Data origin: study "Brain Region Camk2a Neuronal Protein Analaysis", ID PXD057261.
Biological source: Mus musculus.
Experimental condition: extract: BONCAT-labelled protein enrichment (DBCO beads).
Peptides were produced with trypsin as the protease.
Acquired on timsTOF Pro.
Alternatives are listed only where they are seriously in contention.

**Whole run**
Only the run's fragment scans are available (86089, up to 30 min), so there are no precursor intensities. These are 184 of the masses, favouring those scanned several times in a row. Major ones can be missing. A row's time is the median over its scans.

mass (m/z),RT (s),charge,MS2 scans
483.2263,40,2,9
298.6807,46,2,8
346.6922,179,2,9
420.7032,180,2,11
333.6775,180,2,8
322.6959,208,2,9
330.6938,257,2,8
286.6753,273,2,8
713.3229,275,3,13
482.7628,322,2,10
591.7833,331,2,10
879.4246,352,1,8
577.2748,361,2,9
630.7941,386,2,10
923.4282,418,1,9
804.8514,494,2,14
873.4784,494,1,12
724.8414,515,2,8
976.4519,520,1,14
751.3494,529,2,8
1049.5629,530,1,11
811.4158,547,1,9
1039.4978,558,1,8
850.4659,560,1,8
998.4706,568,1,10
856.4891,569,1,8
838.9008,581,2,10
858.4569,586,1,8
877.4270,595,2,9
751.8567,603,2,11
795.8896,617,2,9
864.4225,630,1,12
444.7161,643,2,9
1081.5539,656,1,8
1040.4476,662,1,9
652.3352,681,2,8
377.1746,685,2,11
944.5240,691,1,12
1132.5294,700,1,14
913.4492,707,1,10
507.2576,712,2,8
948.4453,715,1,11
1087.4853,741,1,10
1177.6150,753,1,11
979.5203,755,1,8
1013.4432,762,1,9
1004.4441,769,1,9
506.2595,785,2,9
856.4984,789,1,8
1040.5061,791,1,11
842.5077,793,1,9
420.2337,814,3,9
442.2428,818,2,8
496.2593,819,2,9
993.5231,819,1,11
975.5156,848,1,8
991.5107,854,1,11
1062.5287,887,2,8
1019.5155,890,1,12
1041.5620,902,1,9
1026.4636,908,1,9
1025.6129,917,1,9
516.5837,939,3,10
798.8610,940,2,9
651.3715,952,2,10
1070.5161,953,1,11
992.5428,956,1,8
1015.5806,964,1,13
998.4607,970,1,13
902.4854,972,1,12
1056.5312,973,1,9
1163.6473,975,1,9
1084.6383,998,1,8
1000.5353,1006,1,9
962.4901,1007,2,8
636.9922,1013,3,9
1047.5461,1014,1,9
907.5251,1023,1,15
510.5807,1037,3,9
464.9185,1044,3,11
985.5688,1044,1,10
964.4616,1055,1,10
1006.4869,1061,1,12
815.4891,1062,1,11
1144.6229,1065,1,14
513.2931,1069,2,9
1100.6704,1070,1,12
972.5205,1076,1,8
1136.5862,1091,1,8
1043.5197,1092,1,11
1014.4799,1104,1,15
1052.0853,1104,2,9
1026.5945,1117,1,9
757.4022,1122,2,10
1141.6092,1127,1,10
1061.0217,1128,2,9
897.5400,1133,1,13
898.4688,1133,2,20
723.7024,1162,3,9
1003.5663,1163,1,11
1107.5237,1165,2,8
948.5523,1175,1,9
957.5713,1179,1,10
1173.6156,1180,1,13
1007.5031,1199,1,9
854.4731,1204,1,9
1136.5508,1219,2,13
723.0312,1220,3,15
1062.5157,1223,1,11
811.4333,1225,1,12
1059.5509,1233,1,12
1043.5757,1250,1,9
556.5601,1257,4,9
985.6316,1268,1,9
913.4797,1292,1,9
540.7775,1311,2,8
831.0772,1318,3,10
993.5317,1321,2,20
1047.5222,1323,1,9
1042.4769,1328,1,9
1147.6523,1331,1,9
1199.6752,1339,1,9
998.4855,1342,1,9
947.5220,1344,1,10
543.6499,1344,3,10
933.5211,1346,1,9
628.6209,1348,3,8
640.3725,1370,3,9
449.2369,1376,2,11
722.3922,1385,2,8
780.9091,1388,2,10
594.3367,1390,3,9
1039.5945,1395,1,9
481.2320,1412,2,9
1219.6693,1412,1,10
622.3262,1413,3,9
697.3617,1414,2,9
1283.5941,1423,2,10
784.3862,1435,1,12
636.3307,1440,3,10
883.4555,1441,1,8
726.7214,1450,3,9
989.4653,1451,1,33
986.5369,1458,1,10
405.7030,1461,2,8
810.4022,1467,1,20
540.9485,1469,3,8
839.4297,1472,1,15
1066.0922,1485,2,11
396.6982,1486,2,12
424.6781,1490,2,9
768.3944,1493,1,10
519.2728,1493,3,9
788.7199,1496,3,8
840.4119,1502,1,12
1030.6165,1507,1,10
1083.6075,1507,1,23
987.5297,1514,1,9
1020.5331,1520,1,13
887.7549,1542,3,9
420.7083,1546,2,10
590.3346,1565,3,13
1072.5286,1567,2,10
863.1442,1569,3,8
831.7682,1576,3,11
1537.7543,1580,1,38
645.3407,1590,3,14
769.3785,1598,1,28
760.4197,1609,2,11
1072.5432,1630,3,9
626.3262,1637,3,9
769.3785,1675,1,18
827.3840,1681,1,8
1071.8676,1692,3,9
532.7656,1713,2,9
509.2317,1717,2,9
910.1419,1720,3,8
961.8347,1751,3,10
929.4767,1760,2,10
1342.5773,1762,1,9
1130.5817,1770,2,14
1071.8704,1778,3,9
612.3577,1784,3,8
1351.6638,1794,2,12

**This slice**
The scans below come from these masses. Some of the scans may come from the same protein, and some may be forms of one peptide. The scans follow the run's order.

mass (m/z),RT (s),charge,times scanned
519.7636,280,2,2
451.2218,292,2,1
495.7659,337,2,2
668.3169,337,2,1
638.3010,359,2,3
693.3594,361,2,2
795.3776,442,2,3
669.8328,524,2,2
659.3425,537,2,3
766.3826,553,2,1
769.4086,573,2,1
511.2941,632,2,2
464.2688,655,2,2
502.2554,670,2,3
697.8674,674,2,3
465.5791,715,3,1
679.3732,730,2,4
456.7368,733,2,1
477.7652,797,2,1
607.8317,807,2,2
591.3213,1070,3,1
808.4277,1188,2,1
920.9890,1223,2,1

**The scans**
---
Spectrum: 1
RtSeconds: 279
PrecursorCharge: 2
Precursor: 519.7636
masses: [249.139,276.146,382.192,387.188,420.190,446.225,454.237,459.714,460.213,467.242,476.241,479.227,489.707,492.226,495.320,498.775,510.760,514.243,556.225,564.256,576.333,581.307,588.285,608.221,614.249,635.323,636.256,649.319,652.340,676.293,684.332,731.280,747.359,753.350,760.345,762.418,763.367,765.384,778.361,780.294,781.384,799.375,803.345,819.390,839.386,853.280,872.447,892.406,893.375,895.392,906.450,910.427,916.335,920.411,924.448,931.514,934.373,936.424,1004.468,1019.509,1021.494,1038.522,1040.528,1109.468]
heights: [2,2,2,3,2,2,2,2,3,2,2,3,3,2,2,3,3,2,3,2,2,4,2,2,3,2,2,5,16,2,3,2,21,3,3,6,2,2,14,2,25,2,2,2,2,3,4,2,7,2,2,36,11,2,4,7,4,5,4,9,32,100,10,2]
Assigned peaks: 581.307 (y4), 652.340 (y5 +A), 781.384 (y6 +E), 910.427 (y7 +E), 387.188 (b3 +KEE), 763.367 (y6-H2O), 382.192 (y6-H2O²⁺), 556.225 (b5-NH3), 510.760 (prec-H2O²⁺), 1038.522 (prec)
Best hit: KEEADYKR - 95%

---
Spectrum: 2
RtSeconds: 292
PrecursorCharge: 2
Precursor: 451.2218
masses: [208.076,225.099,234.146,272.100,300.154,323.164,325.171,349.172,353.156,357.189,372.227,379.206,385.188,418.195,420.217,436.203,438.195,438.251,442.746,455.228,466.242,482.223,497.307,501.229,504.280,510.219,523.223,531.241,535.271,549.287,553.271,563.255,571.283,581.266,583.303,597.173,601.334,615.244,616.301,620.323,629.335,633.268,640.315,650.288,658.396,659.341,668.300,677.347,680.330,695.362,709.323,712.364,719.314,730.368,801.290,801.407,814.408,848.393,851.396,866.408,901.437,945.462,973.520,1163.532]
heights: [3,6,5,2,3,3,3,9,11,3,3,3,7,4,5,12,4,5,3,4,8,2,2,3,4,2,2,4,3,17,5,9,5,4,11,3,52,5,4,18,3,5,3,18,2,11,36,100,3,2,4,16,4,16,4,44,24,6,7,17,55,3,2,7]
Assigned peaks: 234.146 (y2 +SK), 349.172 (y3 +D), 436.203 (y4 +S), 549.287 (y5 +L), 620.323 (y6 +A), 677.347 (y7 +G), 814.408 (y8 +H), 225.099 (b2 +SH), 353.156 (b4 +GA), 466.242 (b5 +L), 553.271 (b6 +S), 668.300 (b7 +D), 418.195 (y4-H2O), 659.341 (y7-H2O), 535.271 (b6-H2O), 650.288 (b7-H2O), 901.437 (prec), 379.206 (int HGAL)
Best hit: SHGALSDSK - 99%

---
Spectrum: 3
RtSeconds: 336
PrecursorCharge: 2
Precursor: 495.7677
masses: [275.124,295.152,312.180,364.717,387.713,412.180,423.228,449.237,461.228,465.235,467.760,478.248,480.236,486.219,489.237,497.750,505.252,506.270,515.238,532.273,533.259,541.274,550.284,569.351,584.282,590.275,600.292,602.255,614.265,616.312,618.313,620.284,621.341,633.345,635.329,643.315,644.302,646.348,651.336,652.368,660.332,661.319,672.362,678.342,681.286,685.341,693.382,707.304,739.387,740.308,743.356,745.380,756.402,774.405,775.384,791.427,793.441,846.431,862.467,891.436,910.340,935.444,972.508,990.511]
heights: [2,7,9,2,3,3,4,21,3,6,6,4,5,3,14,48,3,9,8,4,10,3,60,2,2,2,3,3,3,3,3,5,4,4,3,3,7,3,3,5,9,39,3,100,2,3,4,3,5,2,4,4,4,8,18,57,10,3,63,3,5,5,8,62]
Assigned peaks: 312.180 (y2 +HR), 449.237 (y3 +H), 550.284 (y4 +T), 678.342 (y5 +Q), 791.427 (y6 +L), 862.467 (y7 +A), 295.152 (y2-NH3), 532.273 (y4-H2O), 533.259 (y4-NH3), 660.332 (y5-H2O), 661.319 (y5-NH3), 774.405 (y6-NH3), 275.124 (int HH)
Best hit: GAALQTHHR - 99%

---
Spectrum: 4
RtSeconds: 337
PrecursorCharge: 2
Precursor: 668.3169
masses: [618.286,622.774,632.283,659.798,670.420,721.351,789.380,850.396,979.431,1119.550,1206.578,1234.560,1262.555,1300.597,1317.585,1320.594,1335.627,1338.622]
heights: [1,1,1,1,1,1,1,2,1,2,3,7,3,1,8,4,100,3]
Assigned peaks: 1119.550 (y11), 1206.578 (y12 +S), 789.380 (y7-NH3), 659.798 (prec-NH3²⁺), 1335.627 (prec)
Best hit: ESQGGATSTEGRR - 60%; or something else - 40%

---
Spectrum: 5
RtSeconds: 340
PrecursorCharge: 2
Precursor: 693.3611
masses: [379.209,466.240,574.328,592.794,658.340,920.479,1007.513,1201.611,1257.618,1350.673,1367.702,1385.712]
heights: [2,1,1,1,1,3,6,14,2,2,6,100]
Assigned peaks: 574.328 (y5), 920.479 (y9), 1007.513 (y10 +S), 379.209 (b3 +AIH(+57.02)), 466.240 (b4 +S), 1385.712 (prec)
Best hit: AIH(+57.02)SSSTASSRPK - 40%; or something else - 60%

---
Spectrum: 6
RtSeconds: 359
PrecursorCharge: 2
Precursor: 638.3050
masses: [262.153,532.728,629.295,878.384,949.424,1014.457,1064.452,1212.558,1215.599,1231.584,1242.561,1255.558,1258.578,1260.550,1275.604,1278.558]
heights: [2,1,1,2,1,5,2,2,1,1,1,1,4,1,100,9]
Assigned peaks: 262.153 (y2 +SR), 1014.457 (b9), 629.295 (prec-H2O²⁺), 1275.604 (prec)
Best hit: NNRNEGTLDSR - 60%; or something else - 40%

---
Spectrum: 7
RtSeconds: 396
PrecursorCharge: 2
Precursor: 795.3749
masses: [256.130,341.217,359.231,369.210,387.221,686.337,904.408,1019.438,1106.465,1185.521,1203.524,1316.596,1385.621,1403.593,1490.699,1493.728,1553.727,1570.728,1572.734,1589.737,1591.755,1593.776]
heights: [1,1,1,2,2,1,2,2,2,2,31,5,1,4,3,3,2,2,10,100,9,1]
Assigned peaks: 904.408 (y9), 1019.438 (y10 +D), 1106.465 (y11 +S), 1203.524 (y12 +P), 1316.596 (y13 +L), 1490.699 (y15 +SS), 387.221 (b4), 686.337 (b7 +PSD), 1185.521 (y12-H2O), 1385.621 (y14-H2O), 256.130 (b3-H2O), 369.210 (b4-H2O), 359.231 (a4), 1589.737 (prec)
Best hit: VSSLPSDSSSGTNHSK - 90%

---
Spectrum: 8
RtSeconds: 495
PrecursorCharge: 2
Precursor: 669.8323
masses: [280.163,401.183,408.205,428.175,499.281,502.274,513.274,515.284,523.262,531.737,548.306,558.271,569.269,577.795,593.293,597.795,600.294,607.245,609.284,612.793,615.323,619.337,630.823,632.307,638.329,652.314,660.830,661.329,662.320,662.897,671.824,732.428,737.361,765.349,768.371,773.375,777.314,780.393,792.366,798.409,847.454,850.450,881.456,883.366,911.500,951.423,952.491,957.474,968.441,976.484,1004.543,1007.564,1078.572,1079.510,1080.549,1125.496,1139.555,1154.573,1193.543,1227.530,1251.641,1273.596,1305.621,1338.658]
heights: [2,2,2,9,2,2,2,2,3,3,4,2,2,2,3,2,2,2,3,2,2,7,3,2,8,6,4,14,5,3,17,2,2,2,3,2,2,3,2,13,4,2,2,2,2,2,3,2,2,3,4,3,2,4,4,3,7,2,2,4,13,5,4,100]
Assigned peaks: 798.409 (y7), 911.500 (y8 +I), 513.274 (y9²⁺ +N), 1154.573 (y10 +E), 577.795 (y10²⁺), 1251.641 (y11 +P), 428.175 (b4), 765.349 (b7 +ISH), 951.423 (b9 +AD), 780.393 (y7-H2O), 531.737 (b10-NH3²⁺), 737.361 (a7), 660.830 (prec-H2O²⁺), 661.329 (prec-NH3²⁺)
Best hit: SPENISHADQLK - 99%

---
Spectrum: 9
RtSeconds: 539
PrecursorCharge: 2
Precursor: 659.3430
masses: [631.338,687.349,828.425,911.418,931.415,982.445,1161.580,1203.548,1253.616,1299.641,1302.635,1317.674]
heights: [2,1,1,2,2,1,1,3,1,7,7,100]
Assigned peaks: 631.338 (y5), 1161.580 (y10), 687.349 (b6), 931.415 (b8 +ED), 1317.674 (prec)
Best hit: RLSQSDEDVIR - 90%

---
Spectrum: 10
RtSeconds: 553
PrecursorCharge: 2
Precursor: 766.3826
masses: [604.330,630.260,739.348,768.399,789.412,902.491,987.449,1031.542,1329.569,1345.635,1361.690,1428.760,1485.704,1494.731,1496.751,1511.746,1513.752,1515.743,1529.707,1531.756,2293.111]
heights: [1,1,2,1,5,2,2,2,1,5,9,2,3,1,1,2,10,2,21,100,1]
Assigned peaks: 604.330 (y5), 789.412 (y7 +GQ), 902.491 (y8 +L), 1031.542 (y9 +E), 1531.756 (prec)
Best hit: GLNTDELGQKEEAK - 90%

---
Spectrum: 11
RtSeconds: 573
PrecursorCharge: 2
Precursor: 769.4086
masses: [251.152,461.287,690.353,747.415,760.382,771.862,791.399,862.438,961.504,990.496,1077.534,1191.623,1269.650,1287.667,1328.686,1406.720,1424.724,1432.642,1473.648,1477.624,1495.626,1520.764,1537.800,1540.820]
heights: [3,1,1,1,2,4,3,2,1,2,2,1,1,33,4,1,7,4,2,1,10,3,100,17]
Assigned peaks: 690.353 (y7), 791.399 (y8 +T), 862.438 (y9 +A), 990.496 (y10 +Q), 1077.534 (y11 +S), 1287.667 (y13 +PL), 1424.724 (y14 +H), 251.152 (b2 +IH), 461.287 (b4 +PL), 747.415 (b7 +SQA), 1269.650 (y13-H2O), 1406.720 (y14-H2O), 1537.800 (prec)
Best hit: IHPLSQATGGSSNIR - 99%

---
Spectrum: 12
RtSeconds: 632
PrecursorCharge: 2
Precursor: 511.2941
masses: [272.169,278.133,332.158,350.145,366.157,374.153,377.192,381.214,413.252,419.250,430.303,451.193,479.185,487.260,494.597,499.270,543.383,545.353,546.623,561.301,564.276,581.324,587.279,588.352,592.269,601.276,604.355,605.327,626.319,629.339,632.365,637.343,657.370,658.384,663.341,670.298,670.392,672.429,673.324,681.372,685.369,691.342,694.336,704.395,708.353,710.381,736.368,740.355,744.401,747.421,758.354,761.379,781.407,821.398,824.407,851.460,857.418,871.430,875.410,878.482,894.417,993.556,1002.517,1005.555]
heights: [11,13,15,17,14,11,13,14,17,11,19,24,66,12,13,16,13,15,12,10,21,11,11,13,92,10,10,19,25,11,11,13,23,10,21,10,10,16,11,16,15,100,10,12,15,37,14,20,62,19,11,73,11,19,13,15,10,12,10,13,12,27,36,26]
Assigned peaks: -
Best hit: unknown

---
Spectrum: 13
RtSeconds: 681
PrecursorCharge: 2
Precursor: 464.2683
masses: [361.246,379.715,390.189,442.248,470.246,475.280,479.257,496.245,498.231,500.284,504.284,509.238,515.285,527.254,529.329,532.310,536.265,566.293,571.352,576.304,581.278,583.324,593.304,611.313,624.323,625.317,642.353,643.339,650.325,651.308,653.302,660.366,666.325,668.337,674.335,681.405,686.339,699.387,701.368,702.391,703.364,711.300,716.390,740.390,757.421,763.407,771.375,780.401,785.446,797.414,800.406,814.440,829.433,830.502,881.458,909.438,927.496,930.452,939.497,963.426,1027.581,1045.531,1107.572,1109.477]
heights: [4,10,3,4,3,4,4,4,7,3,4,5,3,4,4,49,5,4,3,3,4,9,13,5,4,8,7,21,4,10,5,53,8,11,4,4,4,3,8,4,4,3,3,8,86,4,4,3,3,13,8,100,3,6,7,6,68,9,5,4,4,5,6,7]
Assigned peaks: 361.246 (y3 +TIK), 475.280 (y4 +N), 532.310 (y5 +G), 660.366 (y6 +Q), 757.421 (y7 +P), 814.440 (y8 +G), 668.337 (b7), 515.285 (y5-NH3), 642.353 (y6-H2O), 643.339 (y6-NH3), 740.390 (y7-NH3), 797.414 (y8-NH3), 650.325 (b7-H2O), 651.308 (b7-NH3), 763.407 (b8-H2O), 498.231 (int PQGNT), 611.313 (int PQGNTI)
Best hit: LGPQGNTIK - 99%

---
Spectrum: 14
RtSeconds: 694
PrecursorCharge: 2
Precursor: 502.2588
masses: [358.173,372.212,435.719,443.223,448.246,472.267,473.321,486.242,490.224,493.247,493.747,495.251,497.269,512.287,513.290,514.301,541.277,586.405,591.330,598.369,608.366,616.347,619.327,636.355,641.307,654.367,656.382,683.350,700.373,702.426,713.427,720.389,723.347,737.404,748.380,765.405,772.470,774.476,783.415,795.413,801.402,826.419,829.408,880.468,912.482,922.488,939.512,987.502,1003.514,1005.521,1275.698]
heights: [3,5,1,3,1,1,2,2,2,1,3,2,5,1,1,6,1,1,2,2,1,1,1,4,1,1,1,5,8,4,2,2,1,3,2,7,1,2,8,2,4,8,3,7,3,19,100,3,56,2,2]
Assigned peaks: 514.301 (y4), 490.224 (b3 +RM(+15.99)W), 700.373 (b5 +PL), 829.408 (b6 +E), 497.269 (y4-NH3), 683.350 (y5-NH3), 783.415 (y6-CH4SO), 765.405 (b6-CH4SO), 801.402 (a6), 493.247 (prec-H2O²⁺), 493.747 (prec-NH3²⁺), 1003.514 (prec)
Best hit: RM(+15.99)WPLER - 90%

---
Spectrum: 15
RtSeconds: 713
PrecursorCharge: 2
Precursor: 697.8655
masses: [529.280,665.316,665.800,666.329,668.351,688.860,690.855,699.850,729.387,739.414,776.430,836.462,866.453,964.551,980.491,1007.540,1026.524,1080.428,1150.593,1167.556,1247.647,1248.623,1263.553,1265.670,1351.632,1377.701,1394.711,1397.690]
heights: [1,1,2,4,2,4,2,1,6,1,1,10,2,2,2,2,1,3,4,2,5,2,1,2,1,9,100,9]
Assigned peaks: 729.387 (y6), 866.453 (y7 +H), 980.491 (y8 +N), 1150.593 (y10 +AV), 1247.647 (y11 +P), 529.280 (b5), 666.329 (b6 +H), 688.860 (prec-H2O²⁺), 1394.711 (prec)
Best hit: FPAVNHPQSLER - 90%

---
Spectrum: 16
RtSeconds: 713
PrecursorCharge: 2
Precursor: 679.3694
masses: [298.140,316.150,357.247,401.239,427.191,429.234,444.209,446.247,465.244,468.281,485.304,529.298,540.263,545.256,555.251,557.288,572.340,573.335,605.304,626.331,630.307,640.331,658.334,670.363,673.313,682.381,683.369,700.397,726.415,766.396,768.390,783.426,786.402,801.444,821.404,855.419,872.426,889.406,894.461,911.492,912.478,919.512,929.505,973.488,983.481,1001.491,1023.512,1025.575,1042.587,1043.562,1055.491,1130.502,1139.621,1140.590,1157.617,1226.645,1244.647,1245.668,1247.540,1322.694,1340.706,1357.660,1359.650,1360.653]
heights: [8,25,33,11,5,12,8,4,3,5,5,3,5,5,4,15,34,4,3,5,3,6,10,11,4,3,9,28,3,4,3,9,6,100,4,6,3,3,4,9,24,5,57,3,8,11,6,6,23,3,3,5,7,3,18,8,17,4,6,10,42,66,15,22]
Assigned peaks: 357.247 (y3 +PLK), 485.304 (y4 +Q), 572.340 (y5 +S), 700.397 (y6 +Q), 801.444 (y7 +T), 929.505 (y8 +Q), 1042.587 (y9 +L), 1157.617 (y10 +D), 1244.647 (y11 +S), 316.150 (b3 +LSD), 429.234 (b4 +L), 557.288 (b5 +Q), 658.334 (b6 +T), 786.402 (b7 +Q), 1001.491 (b9 +SQ), 468.281 (y4-NH3), 682.381 (y6-H2O), 683.369 (y6-NH3), 783.426 (y7-H2O), 911.492 (y8-H2O), 912.478 (y8-NH3), 1140.590 (y10-NH3), 1226.645 (y11-H2O), 298.140 (b3-H2O), 540.263 (b5-NH3), 640.331 (b6-H2O), 768.390 (b7-H2O), 855.419 (b8-H2O), 983.481 (b9-H2O), 401.239 (a4), 529.298 (a5), 973.488 (a9), 670.363 (prec-H2O²⁺), 444.209 (int SDLQ)
Best hit: LSDLQTQSQPLK - 99%

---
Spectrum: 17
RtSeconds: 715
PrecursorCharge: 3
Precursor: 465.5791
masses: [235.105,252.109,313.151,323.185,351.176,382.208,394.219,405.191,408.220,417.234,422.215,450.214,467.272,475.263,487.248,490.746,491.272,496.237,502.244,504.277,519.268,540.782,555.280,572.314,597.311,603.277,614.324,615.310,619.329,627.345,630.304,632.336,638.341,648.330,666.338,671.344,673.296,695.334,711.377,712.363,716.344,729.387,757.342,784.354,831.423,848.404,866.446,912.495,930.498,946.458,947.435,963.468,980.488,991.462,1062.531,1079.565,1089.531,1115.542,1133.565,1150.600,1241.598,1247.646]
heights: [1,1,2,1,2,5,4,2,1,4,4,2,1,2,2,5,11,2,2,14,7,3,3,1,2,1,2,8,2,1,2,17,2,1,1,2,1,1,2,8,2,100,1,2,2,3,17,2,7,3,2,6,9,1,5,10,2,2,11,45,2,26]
Same neutral mass as scan 15, in a different charge state and at about the same time. Shared peaks include that scan's b6, y6, y7, y8, y10 and y11.
Assigned peaks: 504.277 (y4), 632.336 (y5 +Q), 729.387 (y6 +P), 866.446 (y7 +H), 980.488 (y8 +N), 490.746 (y8²⁺), 1079.565 (y9 +V), 1150.600 (y10 +A), 1247.646 (y11 +P), 666.338 (b6), 487.248 (y4-NH3), 614.324 (y5-H2O), 615.310 (y5-NH3), 711.377 (y6-H2O), 712.363 (y6-NH3), 963.468 (y8-NH3), 1062.531 (y9-NH3), 1133.565 (y10-NH3), 648.330 (b6-H2O), 638.341 (a6), 252.109 (int NH), 313.151 (int PQS), 351.176 (int VNH), 382.208 (int PAVN), 422.215 (int AVNH), 519.268 (int PAVNH), 555.280 (int PQSLE)
Best hit: FPAVNHPQSLER - 99%

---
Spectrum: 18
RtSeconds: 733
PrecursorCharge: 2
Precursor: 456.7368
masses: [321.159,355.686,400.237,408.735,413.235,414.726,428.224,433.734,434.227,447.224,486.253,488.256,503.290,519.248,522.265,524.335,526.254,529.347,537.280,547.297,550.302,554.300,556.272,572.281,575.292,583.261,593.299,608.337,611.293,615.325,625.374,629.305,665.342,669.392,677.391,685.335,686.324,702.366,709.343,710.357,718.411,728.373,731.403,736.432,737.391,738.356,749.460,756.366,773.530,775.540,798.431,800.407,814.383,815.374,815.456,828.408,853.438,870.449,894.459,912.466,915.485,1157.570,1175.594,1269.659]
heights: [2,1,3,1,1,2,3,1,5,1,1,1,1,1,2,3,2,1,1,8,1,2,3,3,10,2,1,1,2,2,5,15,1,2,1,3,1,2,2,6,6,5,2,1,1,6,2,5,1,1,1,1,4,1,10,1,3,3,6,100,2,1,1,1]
Assigned peaks: 572.281 (y4), 629.305 (y5 +G), 728.373 (y6 +V), 428.224 (b4), 575.292 (b5 +F), 738.356 (b6 +Y), 321.159 (y2-NH3), 611.293 (y5-H2O), 710.357 (y6-H2O), 355.686 (y6-H2O²⁺), 547.297 (a5), 912.466 (prec)
Best hit: (+27.99)-RVGSFYR - 80%; or something else - 20%

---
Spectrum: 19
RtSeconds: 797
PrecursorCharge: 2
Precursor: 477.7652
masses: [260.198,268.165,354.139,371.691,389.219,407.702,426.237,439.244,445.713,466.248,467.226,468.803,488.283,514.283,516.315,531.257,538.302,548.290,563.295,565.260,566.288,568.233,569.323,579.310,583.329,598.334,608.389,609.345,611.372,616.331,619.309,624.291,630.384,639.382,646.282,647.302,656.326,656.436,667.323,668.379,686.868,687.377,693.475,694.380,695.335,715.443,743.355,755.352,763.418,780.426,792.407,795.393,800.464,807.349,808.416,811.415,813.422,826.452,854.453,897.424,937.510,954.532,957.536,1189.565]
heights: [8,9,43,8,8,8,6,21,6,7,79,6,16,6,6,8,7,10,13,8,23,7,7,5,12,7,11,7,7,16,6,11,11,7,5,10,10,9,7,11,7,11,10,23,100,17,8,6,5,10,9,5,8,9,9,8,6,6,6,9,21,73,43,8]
Assigned peaks: 260.198 (y2 +LK), 715.443 (y6), 826.452 (y7 +E(-18.01)), 354.139 (b3 +QE(-18.01)N), 467.226 (b4 +I), 566.288 (b5 +V), 695.335 (b6 +E), 808.416 (b7 +L), 548.290 (b5-H2O), 780.426 (a7)
Best hit: QE(-18.01)NIVELK - 25%; or something else - 75%

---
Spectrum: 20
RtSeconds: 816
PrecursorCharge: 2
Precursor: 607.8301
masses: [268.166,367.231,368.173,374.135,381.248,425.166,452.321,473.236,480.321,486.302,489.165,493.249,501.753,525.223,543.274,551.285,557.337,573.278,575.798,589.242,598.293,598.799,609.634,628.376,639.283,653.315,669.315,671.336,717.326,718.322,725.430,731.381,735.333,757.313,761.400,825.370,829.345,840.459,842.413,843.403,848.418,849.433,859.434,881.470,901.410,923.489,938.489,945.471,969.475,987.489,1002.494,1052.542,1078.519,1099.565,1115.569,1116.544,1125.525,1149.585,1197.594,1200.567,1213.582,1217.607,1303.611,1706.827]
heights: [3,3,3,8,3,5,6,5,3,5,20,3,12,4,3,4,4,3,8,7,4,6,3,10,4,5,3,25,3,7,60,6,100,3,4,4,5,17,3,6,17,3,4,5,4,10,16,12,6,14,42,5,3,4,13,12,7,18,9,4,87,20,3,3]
Assigned peaks: 735.333 (y6), 368.173 (y6²⁺), 848.418 (y7 +L), 945.471 (y8 +P), 473.236 (y8²⁺), 1002.494 (y9 +G), 501.753 (y9²⁺), 1115.569 (y10 +L), 367.231 (b4), 480.321 (b5 +L), 671.336 (y6-CH4SO), 717.326 (y6-H2O), 881.470 (y8-CH4SO), 938.489 (y9-CH4SO), 452.321 (a5), 268.166 (int LGP), 381.248 (int LGPL)
Best hit: VLGPLPSEQM(+15.99)K - 99%

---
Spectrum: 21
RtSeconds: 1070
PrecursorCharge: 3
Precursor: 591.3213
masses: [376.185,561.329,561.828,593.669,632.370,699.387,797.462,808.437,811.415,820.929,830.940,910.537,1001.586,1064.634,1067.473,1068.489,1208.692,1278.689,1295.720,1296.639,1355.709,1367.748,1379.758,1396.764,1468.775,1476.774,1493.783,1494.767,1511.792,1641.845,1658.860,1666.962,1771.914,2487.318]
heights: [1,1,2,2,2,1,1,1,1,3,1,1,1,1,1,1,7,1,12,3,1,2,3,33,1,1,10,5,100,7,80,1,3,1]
Assigned peaks: 1064.634 (y8), 561.329 (y9²⁺ +G), 1208.692 (y10 +S), 1295.720 (y11 +S), 1396.764 (y12 +T), 1511.792 (y13 +D), 1658.860 (y14 +F), 376.185 (b3 +IFD), 797.462 (y6-NH3), 910.537 (y7-NH3), 1278.689 (y11-NH3), 1493.783 (y13-H2O), 1494.767 (y13-NH3), 1641.845 (y14-NH3), 820.929 (y14-H2O²⁺)
Best hit: IFDTSSGHLIQELRR - 99%

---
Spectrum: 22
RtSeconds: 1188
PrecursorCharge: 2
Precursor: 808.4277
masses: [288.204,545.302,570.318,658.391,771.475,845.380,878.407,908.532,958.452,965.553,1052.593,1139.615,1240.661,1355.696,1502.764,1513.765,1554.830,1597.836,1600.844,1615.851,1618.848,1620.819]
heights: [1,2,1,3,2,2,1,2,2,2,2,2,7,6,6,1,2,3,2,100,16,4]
Relative to scan 21, the neutral mass is about 156.10 Da lighter. Moved by the same mass: scan 21's y8 to 908.532 (y7 here), y10 to 1052.593 (y9 here), y11 to 1139.615 (y10 here), y12 to 1240.661 (y11 here), y13 to 1355.696 (y12 here).
Assigned peaks: 288.204 (y2 +LR), 545.302 (y4 +QE), 658.391 (y5 +I), 771.475 (y6 +L), 908.532 (y7 +H), 965.553 (y8 +G), 1052.593 (y9 +S), 1139.615 (y10 +S), 570.318 (y10²⁺), 1240.661 (y11 +T), 1355.696 (y12 +D), 1502.764 (y13 +F), 845.380 (b8), 1615.851 (prec)
Best hit: IFDTSSGHLIQELR - 99%

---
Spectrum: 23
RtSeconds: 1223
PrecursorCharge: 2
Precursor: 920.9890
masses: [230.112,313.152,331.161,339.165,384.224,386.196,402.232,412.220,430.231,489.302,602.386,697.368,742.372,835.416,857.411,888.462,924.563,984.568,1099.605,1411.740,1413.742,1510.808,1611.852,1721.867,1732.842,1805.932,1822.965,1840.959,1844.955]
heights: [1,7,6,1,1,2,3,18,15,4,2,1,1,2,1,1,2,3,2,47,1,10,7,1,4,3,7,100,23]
Assigned peaks: 489.302 (y4), 602.386 (y5 +L), 984.568 (y9), 1099.605 (y10 +D), 1411.740 (y13 +PNT), 1510.808 (y14 +V), 1611.852 (y15 +T), 230.112 (b2 +TQ), 331.161 (b3 +T), 430.231 (b4 +V), 742.372 (b7 +PNT), 697.368 (y13-H2O²⁺), 313.152 (b3-H2O), 412.220 (b4-H2O), 402.232 (a4), 1840.959 (prec)
Best hit: TQTVPNTDGPDLLTLQK - 90%

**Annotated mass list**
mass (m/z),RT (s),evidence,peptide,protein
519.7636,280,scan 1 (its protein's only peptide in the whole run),KEEADYKR,Dnal4 (rests on one peptide)
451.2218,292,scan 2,SHGALSDSK,Cdkl5
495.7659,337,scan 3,GAALQTHHR,Cdkl5
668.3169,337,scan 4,ESQGGATSTEGRR (uncertain),"Spart, if the peptide is right"
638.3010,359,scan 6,NNRNEGTLDSR (uncertain),"Cdkl5, if the peptide is right"
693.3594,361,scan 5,AIH(+57.02)SSSTASSRPK (only a guess),"Cdkl5, if the peptide is right"
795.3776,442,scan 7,VSSLPSDSSSGTNHSK,Cdkl5
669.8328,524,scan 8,SPENISHADQLK,Cdkl5
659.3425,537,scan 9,RLSQSDEDVIR,Wdr26
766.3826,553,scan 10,GLNTDELGQKEEAK,Spart
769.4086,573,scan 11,IHPLSQATGGSSNIR,Cdkl5
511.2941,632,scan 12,unassigned,-
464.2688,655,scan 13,LGPQGNTIK,Khdrbs1
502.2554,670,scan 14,RM(+15.99)WPLER,Ndufb6
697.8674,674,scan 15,FPAVNHPQSLER,Cdkl5
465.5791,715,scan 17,FPAVNHPQSLER,Cdkl5
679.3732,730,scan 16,LSDLQTQSQPLK,Cdkl5
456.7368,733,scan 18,(+27.99)-RVGSFYR (uncertain),"Cdkl5, if the peptide is right"
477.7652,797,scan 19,QE(-18.01)NIVELK (only a guess),"Cdkl5, if the peptide is right"
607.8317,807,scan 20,VLGPLPSEQM(+15.99)K,Cdkl5
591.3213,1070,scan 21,IFDTSSGHLIQELRR,Wdr45b
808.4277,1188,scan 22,IFDTSSGHLIQELR,Wdr45b
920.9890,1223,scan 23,TQTVPNTDGPDLLTLQK,Cdkl5

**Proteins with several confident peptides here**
- Scans 2, 3, 7, 8, 11, 15, 16, 17, 20 and 23: 9 peptides of Cyclin-dependent kinase-like 5 (Cdkl5, Q3UTQ8). These scans cover residues 226-236, 249-260, 332-340, 488-496, 736-751, 761-772, 790-806, 826-837 and 876-890 of its 938 residues. Scans 5, 6, 18 and 19 may belong here too.
- Scans 21 and 22: 2 peptides of WD repeat domain phosphoinositide-interacting protein 3 (Wdr45b, Q9CR39). These scans cover residues 212-226 of its 344 residues.